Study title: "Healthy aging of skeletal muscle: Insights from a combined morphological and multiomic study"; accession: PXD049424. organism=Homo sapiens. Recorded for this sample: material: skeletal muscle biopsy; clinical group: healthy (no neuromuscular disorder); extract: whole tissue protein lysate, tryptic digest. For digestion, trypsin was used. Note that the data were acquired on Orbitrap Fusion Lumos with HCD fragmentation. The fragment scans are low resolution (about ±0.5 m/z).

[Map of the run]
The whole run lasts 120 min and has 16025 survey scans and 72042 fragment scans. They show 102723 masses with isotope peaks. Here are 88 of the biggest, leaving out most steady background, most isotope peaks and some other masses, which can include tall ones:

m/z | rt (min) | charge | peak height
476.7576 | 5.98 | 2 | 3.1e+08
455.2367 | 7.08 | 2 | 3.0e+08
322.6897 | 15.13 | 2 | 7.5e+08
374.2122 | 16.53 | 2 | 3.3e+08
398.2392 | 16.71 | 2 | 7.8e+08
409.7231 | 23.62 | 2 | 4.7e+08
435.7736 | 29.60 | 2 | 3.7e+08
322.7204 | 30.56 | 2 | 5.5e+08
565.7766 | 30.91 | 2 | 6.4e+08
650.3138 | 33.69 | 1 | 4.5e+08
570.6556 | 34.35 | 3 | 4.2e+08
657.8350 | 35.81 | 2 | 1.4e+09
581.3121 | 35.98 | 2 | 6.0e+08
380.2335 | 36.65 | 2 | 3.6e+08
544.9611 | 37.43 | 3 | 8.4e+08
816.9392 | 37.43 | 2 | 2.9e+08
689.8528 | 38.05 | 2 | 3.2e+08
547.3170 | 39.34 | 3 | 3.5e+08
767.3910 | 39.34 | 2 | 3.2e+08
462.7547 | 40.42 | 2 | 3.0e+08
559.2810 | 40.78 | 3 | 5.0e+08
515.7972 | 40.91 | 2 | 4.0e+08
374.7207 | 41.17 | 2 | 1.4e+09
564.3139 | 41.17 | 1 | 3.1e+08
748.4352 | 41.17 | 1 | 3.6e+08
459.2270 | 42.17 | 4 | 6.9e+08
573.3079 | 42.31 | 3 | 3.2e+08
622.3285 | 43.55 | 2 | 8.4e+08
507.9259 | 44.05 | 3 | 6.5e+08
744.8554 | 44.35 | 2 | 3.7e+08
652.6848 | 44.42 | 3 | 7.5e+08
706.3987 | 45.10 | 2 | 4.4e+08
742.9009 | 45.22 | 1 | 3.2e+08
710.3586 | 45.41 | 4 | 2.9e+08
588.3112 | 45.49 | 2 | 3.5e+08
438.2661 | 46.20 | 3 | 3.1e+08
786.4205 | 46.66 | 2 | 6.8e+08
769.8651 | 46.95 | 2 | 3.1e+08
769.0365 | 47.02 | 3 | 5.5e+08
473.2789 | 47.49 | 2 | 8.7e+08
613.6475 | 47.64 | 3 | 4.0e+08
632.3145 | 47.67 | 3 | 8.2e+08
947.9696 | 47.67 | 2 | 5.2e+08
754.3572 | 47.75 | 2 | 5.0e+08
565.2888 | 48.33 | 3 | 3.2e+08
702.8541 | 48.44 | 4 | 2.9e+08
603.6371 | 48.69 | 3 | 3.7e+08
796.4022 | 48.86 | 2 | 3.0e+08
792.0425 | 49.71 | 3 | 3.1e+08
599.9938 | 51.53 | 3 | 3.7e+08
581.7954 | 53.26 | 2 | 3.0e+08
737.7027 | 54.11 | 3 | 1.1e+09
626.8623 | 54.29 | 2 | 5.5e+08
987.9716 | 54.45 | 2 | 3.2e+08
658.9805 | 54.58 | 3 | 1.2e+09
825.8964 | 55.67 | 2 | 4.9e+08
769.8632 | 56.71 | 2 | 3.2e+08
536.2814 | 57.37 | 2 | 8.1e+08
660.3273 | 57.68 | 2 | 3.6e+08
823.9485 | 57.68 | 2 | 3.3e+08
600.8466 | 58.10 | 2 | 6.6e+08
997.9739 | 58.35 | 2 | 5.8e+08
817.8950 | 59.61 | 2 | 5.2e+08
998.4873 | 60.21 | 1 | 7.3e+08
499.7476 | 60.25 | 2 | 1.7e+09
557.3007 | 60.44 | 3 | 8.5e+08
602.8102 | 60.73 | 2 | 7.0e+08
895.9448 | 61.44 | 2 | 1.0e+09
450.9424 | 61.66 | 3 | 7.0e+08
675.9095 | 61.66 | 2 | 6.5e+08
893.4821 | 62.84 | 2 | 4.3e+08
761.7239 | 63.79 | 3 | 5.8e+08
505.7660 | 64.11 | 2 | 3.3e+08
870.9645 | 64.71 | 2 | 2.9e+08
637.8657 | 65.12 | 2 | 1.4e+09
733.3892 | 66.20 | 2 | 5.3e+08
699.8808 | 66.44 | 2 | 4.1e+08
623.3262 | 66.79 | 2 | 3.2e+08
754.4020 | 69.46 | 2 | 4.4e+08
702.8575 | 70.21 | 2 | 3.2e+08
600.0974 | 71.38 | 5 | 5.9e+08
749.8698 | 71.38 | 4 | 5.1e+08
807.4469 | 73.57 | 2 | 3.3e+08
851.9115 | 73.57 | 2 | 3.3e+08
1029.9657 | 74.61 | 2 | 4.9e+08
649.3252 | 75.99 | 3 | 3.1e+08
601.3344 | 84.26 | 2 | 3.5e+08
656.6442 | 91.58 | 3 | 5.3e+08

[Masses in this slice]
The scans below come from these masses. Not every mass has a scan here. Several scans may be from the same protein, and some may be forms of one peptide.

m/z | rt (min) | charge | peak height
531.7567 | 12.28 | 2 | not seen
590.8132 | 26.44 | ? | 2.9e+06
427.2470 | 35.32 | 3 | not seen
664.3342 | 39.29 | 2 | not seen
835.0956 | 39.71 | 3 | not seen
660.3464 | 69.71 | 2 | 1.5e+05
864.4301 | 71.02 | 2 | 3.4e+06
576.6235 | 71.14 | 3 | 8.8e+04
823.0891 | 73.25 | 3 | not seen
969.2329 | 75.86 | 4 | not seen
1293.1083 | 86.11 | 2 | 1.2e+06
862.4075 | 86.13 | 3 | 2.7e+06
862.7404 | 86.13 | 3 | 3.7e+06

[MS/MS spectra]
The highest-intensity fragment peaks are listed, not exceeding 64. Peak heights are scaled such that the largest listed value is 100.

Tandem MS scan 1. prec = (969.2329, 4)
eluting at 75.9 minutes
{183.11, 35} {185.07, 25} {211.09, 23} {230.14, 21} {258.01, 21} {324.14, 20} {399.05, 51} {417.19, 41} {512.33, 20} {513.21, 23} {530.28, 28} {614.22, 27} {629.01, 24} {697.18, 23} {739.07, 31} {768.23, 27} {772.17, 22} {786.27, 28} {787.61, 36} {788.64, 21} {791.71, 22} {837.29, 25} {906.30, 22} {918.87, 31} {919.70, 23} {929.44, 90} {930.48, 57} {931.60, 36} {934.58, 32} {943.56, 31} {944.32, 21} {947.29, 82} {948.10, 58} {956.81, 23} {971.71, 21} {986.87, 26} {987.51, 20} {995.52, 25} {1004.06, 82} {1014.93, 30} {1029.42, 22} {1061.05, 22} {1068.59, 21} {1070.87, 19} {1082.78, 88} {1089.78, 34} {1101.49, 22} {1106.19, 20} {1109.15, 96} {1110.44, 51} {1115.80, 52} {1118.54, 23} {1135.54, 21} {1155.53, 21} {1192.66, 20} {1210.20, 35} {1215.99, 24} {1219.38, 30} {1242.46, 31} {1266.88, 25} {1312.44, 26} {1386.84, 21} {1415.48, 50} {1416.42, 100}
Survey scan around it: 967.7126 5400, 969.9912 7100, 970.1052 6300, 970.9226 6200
Likeliest peptide: ETADLVWTKPLSDGGSPILGYVVEC[Carbamidomethyl]QKPGTAQWN[Deamidated]R 30%; alternatively ETADLVWTKPLSDGGSPILGYVVEC[Carbamidomethyl]QKPGTAQ[Deamidated]WNR 25%; alternatively ETADLVWTKPLSDGGSPILGYVVEC[Carbamidomethyl]Q[Deamidated]KPGTAQWNR 25%
Peak identities under the best match:
- b(4), 417.19
- b(5)-H2O, 512.33
- b(5), 530.28
- b(15)++, 786.27
- y(15)++, 918.87
- b(18)++, 934.58
- y(27)+++, 986.87
- y(17)++, 1004.06
- y(29)+++, 1082.78
- b(21)++, 1101.49
- y(19)++, 1109.15
- y(30)+++, 1115.80
- y(26)++, 1415.48

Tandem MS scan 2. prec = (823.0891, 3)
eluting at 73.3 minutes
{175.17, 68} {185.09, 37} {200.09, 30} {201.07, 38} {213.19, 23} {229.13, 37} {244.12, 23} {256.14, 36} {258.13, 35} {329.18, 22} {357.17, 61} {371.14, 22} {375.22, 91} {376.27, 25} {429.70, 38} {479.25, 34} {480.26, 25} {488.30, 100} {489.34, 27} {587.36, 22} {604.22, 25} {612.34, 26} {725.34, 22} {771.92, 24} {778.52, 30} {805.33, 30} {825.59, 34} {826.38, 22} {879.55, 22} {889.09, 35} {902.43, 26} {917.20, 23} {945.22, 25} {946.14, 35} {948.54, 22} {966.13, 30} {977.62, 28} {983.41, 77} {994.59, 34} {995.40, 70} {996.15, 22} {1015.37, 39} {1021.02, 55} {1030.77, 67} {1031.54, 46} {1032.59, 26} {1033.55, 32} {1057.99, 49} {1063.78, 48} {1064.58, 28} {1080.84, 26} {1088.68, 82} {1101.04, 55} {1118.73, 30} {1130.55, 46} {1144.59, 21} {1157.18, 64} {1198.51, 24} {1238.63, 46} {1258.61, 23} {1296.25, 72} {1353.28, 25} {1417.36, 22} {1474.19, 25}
Likeliest peptide: DILHPPEVELDVTC[Trioxidation]RDVITVR 80%
Peak identities:
- y(1), 175.17
- a(2), 201.07
- b(2), 229.13
- y(2)-H2O, 256.14
- y(3), 375.22
- y(3) iso1, 376.27
- b(4), 479.25
- y(4), 488.30
- y(4) iso1, 489.34
- y(5), 587.36
- b(14)++, 805.33
- y(17)++, 995.40
- y(18)++, 1063.78
- b(19)-H2O++, 1088.68
- b(11), 1258.61

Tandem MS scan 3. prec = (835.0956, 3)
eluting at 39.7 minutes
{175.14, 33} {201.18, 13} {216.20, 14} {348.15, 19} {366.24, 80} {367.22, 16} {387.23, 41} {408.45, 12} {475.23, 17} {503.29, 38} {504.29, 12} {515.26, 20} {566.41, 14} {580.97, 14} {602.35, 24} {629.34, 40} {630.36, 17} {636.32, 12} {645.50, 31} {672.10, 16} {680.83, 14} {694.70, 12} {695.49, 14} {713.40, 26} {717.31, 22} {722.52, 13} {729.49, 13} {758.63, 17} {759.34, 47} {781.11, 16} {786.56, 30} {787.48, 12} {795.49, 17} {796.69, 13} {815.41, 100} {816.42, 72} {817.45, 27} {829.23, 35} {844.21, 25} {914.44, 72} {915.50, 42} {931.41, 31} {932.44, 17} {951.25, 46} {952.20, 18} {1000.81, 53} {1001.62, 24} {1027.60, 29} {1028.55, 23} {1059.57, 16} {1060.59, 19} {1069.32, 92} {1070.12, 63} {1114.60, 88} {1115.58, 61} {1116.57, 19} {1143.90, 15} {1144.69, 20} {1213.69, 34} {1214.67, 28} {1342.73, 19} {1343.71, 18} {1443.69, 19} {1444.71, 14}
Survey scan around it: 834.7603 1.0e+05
Likeliest peptide: DLHHVDVDKTEVSLVWNKPDR isolated at M+1 85%
Peak identities:
- y(1), 175.14
- a(2), 201.18
- b(3)-H2O, 348.15
- b(3), 366.24
- b(3) iso1, 367.22
- y(3), 387.23
- a(4), 475.23
- b(4), 503.29
- b(4) iso1, 504.29
- y(4), 515.26
- b(10)++, 580.97
- b(5), 602.35
- y(5), 629.34
- y(5) iso1, 630.36
- b(11)-H2O++, 636.32
- b(11)++, 645.50
- y(11)++, 672.10
- y(18)+++ or y(12)-H2O++, 713.40
- b(6), 717.31
- y(12)++, 722.52
- b(13)-H2O++, 729.49
- y(6), 815.41
- y(14)++, 844.21
- y(7), 914.44
- y(7) iso1, 915.50
- b(8), 931.41
- b(8) iso1, 932.44
- y(16)++, 951.25
- y(17)++, 1000.81
- y(8), 1027.60
- y(8) iso1, 1028.55
- b(9), 1059.57
- y(18)++, 1069.32
- y(9), 1114.60
- y(9) iso1, 1115.58
- y(10), 1213.69
- y(10) iso1, 1214.67
- y(11), 1342.73
- y(11) iso1, 1343.71
- y(12), 1443.69
- y(12) iso1, 1444.71

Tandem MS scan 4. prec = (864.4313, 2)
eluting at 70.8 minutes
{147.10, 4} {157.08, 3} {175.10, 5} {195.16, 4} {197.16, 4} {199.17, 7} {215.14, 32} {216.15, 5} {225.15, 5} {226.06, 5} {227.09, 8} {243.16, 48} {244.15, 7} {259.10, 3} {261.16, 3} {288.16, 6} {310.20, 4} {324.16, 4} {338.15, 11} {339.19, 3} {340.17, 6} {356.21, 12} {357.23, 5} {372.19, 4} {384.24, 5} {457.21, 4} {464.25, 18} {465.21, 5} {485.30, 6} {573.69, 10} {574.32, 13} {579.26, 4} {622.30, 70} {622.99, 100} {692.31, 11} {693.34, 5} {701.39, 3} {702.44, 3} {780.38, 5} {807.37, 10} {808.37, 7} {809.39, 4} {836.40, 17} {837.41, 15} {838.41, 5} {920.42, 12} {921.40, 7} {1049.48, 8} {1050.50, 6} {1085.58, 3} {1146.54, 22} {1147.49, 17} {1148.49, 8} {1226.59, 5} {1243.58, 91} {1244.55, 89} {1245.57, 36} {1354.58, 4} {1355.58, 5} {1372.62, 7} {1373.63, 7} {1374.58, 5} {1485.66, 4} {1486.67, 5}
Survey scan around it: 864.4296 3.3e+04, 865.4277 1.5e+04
Likeliest peptide: EILEPPEIDLDASMR 99%
Peak identities:
- y(1)-H2O, 157.08
- y(1), 175.10
- a(2), 215.14
- b(2)-H2O, 225.15
- b(2), 243.16
- y(2)-H2O, 288.16
- b(3)-H2O, 338.15
- b(3), 356.21
- a(4), 457.21
- y(4), 464.25
- y(4) iso1, 465.21
- b(4), 485.30
- y(10)++, 573.69
- y(5), 579.26
- y(11)++, 622.30
- y(6), 692.31
- y(6) iso1, 693.34
- a(7), 780.38
- y(7), 807.37
- b(7), 808.37
- b(7) iso1, 809.39
- y(8), 920.42
- y(9), 1049.48
- y(9) iso1, 1050.50
- y(10), 1146.54
- y(10) iso1, 1147.49
- y(11)-NH3, 1226.59
- y(11), 1243.58
- y(11) iso1, 1244.55
- y(12)-H2O, 1354.58
- y(12)-NH3, 1355.58
- y(12), 1372.62
- y(12) iso1, 1373.63
- y(13), 1485.66

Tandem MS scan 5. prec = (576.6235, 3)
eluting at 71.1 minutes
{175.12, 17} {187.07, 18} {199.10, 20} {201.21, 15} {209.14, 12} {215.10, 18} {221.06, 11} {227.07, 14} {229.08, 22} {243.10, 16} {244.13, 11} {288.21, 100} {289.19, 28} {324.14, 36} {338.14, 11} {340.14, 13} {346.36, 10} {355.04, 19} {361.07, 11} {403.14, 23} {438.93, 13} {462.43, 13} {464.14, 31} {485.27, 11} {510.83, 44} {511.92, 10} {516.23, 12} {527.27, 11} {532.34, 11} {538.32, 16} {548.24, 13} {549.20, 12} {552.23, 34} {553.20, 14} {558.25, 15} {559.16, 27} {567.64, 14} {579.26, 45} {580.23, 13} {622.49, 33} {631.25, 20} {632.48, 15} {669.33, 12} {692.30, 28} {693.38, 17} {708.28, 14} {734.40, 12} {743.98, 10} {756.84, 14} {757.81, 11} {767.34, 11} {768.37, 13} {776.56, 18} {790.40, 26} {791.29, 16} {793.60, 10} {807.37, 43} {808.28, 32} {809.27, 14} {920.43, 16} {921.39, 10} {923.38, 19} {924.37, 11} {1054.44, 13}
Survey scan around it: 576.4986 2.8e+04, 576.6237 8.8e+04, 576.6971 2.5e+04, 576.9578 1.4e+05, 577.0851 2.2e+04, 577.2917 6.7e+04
Same neutral mass as scan 4, in a different charge state and at about the same time. The peaks in common include that scan's b(4), y(1), y(4), y(5), y(6), y(7), y(8) and y(11)++.
Likeliest peptide: EILEPPEIDLDASMR 99%
Peak identities:
- y(1), 175.12
- a(2), 215.10
- b(2), 243.10
- y(2)-H2O, 288.21
- b(3)-H2O, 338.14
- y(4), 464.14
- b(4), 485.27
- y(5), 579.26
- y(5) iso1, 580.23
- y(11)++, 622.49
- y(6), 692.30
- b(14)-H2O++, 768.37
- y(7), 807.37
- y(8), 920.43

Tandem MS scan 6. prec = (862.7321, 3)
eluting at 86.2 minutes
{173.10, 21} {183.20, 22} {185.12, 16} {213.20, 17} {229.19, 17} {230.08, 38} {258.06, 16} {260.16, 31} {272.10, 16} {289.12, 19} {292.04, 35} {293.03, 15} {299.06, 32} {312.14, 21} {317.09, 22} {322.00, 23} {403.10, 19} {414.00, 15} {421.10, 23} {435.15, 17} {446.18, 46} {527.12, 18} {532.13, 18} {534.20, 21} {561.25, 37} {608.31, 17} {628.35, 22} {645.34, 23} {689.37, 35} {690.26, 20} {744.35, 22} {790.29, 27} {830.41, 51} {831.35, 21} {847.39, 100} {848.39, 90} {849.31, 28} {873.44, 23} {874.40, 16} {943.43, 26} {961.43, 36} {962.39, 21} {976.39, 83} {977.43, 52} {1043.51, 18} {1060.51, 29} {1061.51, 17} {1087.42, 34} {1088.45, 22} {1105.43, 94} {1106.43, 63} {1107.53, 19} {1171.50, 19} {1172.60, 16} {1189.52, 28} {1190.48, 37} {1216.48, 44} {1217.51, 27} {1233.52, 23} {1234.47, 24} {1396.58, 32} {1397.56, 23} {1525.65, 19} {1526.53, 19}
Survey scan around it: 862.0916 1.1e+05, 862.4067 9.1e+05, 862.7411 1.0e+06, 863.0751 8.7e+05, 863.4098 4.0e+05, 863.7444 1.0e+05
Likeliest peptide: DGGSPITGYLVEYQEEGTQDWIK isolated at M+1 45%; alternatively DGGSPITGYLVEYQ[Deamidated]EEGTQDWIK 35%
Peak identities under the best match:
- b(2), 173.10
- b(3), 230.08
- y(2), 260.16
- b(4)-H2O, 299.06
- b(4), 317.09
- b(5), 414.00
- y(3), 446.18
- b(6), 527.12
- y(4), 561.25
- b(7), 628.35
- y(5), 689.37
- y(5) iso1, 690.26
- y(6), 790.29
- y(7)-NH3 or b(9)-H2O, 830.41
- y(7), 847.39
- b(10)-H2O, 943.43
- b(10), 961.43
- b(10) iso1, 962.39
- y(8), 976.39
- y(8) iso1, 977.43
- b(11), 1060.51
- b(11) iso1, 1061.51
- y(9)-H2O, 1087.42
- y(9), 1105.43
- y(9) iso1, 1106.43
- b(12)-H2O, 1171.50
- b(12)-H2O iso1, 1172.60
- b(12), 1189.52
- y(10)-NH3, 1216.48
- y(10)-NH3 iso1, 1217.51
- y(10), 1233.52
- y(11), 1396.58
- y(11) iso1, 1397.56
- y(12), 1525.65
- y(12) iso1, 1526.53

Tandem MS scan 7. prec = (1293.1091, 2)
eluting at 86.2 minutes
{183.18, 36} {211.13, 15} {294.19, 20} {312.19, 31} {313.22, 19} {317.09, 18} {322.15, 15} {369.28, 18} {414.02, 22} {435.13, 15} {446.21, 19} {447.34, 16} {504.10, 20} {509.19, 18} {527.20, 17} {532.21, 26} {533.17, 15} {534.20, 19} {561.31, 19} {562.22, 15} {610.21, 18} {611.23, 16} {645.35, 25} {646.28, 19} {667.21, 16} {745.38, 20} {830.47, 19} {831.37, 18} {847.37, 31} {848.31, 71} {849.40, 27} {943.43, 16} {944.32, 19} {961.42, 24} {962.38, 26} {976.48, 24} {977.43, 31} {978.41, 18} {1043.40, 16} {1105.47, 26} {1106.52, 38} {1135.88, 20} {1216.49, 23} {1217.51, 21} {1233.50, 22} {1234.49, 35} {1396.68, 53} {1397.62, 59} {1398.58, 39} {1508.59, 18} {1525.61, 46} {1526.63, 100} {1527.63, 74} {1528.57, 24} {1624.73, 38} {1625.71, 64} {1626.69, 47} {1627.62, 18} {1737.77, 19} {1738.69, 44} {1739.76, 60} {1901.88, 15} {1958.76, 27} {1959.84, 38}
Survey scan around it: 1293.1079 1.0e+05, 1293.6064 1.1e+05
Likeliest peptide: DGGSPITGYLVEYQEEGTQDWIK 99%
Peak identities:
- b(4), 317.09
- b(5), 414.02
- y(3), 446.21
- b(6)-H2O, 509.19
- b(6), 527.20
- y(4), 561.31
- b(7)-H2O, 610.21
- b(8)-H2O, 667.21
- y(7), 847.37
- b(9), 848.31
- b(9) iso1, 849.40
- b(10)-H2O, 943.43
- b(10), 961.42
- y(8), 976.48
- y(9), 1105.47
- y(10)-NH3, 1216.49
- y(10)-NH3 iso1, 1217.51
- y(10), 1233.50
- y(11), 1396.68
- y(12)-NH3, 1508.59
- y(12), 1525.61
- y(13), 1624.73
- y(14), 1737.77
- b(16), 1738.69

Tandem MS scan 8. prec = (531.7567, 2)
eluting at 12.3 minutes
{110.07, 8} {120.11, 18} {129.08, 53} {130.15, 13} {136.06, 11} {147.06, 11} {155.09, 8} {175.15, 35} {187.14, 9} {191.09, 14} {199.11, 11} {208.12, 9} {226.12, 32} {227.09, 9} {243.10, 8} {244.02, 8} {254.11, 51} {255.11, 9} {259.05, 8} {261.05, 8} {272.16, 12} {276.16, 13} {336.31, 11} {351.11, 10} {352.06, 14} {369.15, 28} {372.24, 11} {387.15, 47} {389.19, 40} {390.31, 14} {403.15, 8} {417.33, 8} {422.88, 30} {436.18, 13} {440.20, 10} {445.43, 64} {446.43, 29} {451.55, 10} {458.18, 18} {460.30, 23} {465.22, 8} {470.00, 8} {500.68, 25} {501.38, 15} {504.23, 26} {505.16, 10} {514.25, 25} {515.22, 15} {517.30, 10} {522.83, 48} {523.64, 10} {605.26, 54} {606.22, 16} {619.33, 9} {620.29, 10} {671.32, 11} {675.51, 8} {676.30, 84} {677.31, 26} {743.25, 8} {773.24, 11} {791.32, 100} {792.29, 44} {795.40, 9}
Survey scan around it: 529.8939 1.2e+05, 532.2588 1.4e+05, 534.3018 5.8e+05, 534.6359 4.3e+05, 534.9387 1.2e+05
Likeliest peptide: [Formyl]-DKDATDLTR 85%
Peak identities:
- y(1), 175.15
- a(2), 244.02
- b(2)-H2O, 254.11
- y(2)-NH3, 259.05
- b(2), 272.16
- y(2), 276.16
- b(3)-H2O, 369.15
- b(3), 387.15
- y(3), 389.19
- y(3) iso1, 390.31
- b(4)-H2O, 440.20
- b(4), 458.18
- y(8)++, 460.30
- y(4), 504.23
- y(4) iso1, 505.16
- precursor-H2O++, 522.83
- y(5), 605.26
- y(5) iso1, 606.22
- y(6), 676.30
- y(6) iso1, 677.31
- y(7), 791.32
- y(7) iso1, 792.29

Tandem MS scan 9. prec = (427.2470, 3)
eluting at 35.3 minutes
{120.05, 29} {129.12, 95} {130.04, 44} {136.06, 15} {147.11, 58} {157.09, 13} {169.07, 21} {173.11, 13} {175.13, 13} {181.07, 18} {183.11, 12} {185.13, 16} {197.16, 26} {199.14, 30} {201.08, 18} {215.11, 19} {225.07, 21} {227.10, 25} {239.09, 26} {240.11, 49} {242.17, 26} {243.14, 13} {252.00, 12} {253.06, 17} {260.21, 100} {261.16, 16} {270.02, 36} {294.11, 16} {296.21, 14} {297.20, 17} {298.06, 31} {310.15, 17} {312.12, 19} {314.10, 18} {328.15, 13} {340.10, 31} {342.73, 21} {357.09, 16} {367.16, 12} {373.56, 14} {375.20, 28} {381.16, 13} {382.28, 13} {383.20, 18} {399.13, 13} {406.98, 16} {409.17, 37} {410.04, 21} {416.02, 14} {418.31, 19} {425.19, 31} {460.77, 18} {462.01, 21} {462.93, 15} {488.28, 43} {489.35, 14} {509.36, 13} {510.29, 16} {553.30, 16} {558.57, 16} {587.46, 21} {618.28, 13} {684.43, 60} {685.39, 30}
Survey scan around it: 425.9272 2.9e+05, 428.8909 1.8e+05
Likeliest peptide: E[Dehydrated]DLQKPVLDLK 55%; alternatively ED[Dehydrated]LQKPVLDLK 30%
Peak identities under the best match:
- y(1)-H2O, 129.12
- y(1), 147.11
- b(2), 227.10
- y(2)-H2O, 242.17
- y(2), 260.21
- y(5)++, 294.11
- a(3), 312.12
- b(3), 340.10
- y(6)++, 342.73
- y(3), 375.20
- y(7)++, 406.98
- y(4), 488.28
- y(4) iso1, 489.35
- y(5), 587.46
- y(6), 684.43
- y(6) iso1, 685.39

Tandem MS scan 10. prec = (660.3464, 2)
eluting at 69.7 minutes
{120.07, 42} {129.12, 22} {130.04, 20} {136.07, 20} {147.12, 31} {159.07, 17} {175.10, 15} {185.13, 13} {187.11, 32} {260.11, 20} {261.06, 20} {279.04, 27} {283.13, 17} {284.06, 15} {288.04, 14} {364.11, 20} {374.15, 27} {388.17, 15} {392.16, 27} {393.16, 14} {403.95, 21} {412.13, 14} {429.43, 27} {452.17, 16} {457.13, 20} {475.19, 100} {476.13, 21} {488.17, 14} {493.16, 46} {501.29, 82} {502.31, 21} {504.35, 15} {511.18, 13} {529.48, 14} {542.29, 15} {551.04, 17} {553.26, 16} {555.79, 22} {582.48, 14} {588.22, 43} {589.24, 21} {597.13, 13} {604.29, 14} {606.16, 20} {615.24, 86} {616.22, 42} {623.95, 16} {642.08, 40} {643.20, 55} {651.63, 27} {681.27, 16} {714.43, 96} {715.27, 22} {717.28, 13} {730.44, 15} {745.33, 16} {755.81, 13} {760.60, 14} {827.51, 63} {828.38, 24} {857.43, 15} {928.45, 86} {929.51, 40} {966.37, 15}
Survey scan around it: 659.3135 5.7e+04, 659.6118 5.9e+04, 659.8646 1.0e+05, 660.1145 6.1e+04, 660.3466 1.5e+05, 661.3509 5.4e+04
Likeliest peptide: [Formyl]-YSLTLVNPAGEK 85%
Peak identities:
- y(1)-H2O, 129.12
- immonium Y, 136.07
- y(1), 147.12
- b(2)-H2O, 261.06
- b(2), 279.04
- a(3), 364.11
- b(3)-H2O, 374.15
- b(3), 392.16
- b(4)-H2O, 475.19
- b(4)-H2O iso1, 476.13
- b(4), 493.16
- y(5), 501.29
- y(5) iso1, 502.31
- b(5)-H2O, 588.22
- b(5)-H2O iso1, 589.24
- b(5), 606.16
- y(6), 615.24
- y(6) iso1, 616.22
- y(7), 714.43
- y(7) iso1, 715.27
- y(8), 827.51
- y(8) iso1, 828.38
- y(9), 928.45
- y(9) iso1, 929.51

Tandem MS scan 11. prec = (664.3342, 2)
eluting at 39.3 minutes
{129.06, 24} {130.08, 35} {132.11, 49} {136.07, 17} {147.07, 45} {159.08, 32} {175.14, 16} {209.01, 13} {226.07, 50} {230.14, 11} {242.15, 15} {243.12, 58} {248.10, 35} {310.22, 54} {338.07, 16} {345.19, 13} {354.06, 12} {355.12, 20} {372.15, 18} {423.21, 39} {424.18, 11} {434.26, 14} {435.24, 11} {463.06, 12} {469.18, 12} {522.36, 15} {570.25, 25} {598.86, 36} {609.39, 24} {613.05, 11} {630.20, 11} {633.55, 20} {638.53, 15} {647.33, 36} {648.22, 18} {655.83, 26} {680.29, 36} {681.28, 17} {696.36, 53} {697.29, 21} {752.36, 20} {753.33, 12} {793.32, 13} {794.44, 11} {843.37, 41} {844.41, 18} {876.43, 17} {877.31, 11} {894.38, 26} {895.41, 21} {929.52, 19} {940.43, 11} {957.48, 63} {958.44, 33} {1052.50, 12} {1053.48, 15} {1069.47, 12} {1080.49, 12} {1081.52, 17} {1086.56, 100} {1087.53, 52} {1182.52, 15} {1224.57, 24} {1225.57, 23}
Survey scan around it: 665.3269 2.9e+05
Likeliest peptide: [Formyl]-GRPEPDITWTK 75%
Peak identities:
- y(1)-H2O, 129.06
- y(1)-NH3, 130.08
- y(1), 147.07
- immonium W, 159.08
- y(2)-H2O, 230.14
- b(2), 242.15
- y(2), 248.10
- y(3), 434.26
- b(6), 680.29
- b(6) iso1, 681.28
- b(7), 793.32
- y(7)-NH3, 843.37
- y(7)-NH3 iso1, 844.41
- b(8)-H2O, 876.43
- b(8)-H2O iso1, 877.31
- b(8), 894.38
- a(9), 1052.50
- y(9)-NH3, 1069.47
- b(9), 1080.49
- y(9), 1086.56
- y(9) iso1, 1087.53
- y(10)-H2O, 1224.57

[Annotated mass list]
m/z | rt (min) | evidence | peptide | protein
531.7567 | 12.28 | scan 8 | [Formyl]-DKDATDLTR | TTN
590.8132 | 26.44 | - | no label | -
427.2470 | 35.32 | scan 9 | E[Dehydrated]DLQKPVLDLK (site uncertain) | TTN
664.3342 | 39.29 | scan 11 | [Formyl]-GRPEPDITWTK (uncertain) | TTN, if the peptide is right
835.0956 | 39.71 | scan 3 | DLHHVDVDKTEVSLVWNKPDR isolated at M+1 | TTN
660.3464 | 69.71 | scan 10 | [Formyl]-YSLTLVNPAGEK | TTN
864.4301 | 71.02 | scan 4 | EILEPPEIDLDASMR | TTN
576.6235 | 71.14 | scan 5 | EILEPPEIDLDASMR | TTN
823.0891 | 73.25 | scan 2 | DILHPPEVELDVTC[Trioxidation]RDVITVR (uncertain) | TTN, if the peptide is right
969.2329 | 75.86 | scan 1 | ETADLVWTKPLSDGGSPILGYVVEC[Carbamidomethyl]QKPGTAQWN[Deamidated]R (site uncertain) | TTN
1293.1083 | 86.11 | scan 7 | DGGSPITGYLVEYQEEGTQDWIK | TTN
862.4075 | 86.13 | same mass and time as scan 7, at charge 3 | DGGSPITGYLVEYQEEGTQDWIK | TTN
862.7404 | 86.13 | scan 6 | DGGSPITGYLVEYQEEGTQDWIK isolated at M+1 (only a guess) | TTN, if the peptide is right

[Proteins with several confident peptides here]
- Scans 1, 3, 4, 5, 7, 8, 9 and 10: 7 peptides of Titin (TTN, Q8WZ42). These scans cover residues 18342-18385, 18745-18779, 19123-19133, 19165-19173, 19526-19540 and 19603-19614 of its 34350 residues. Scans 2, 6 and 11 may belong here too.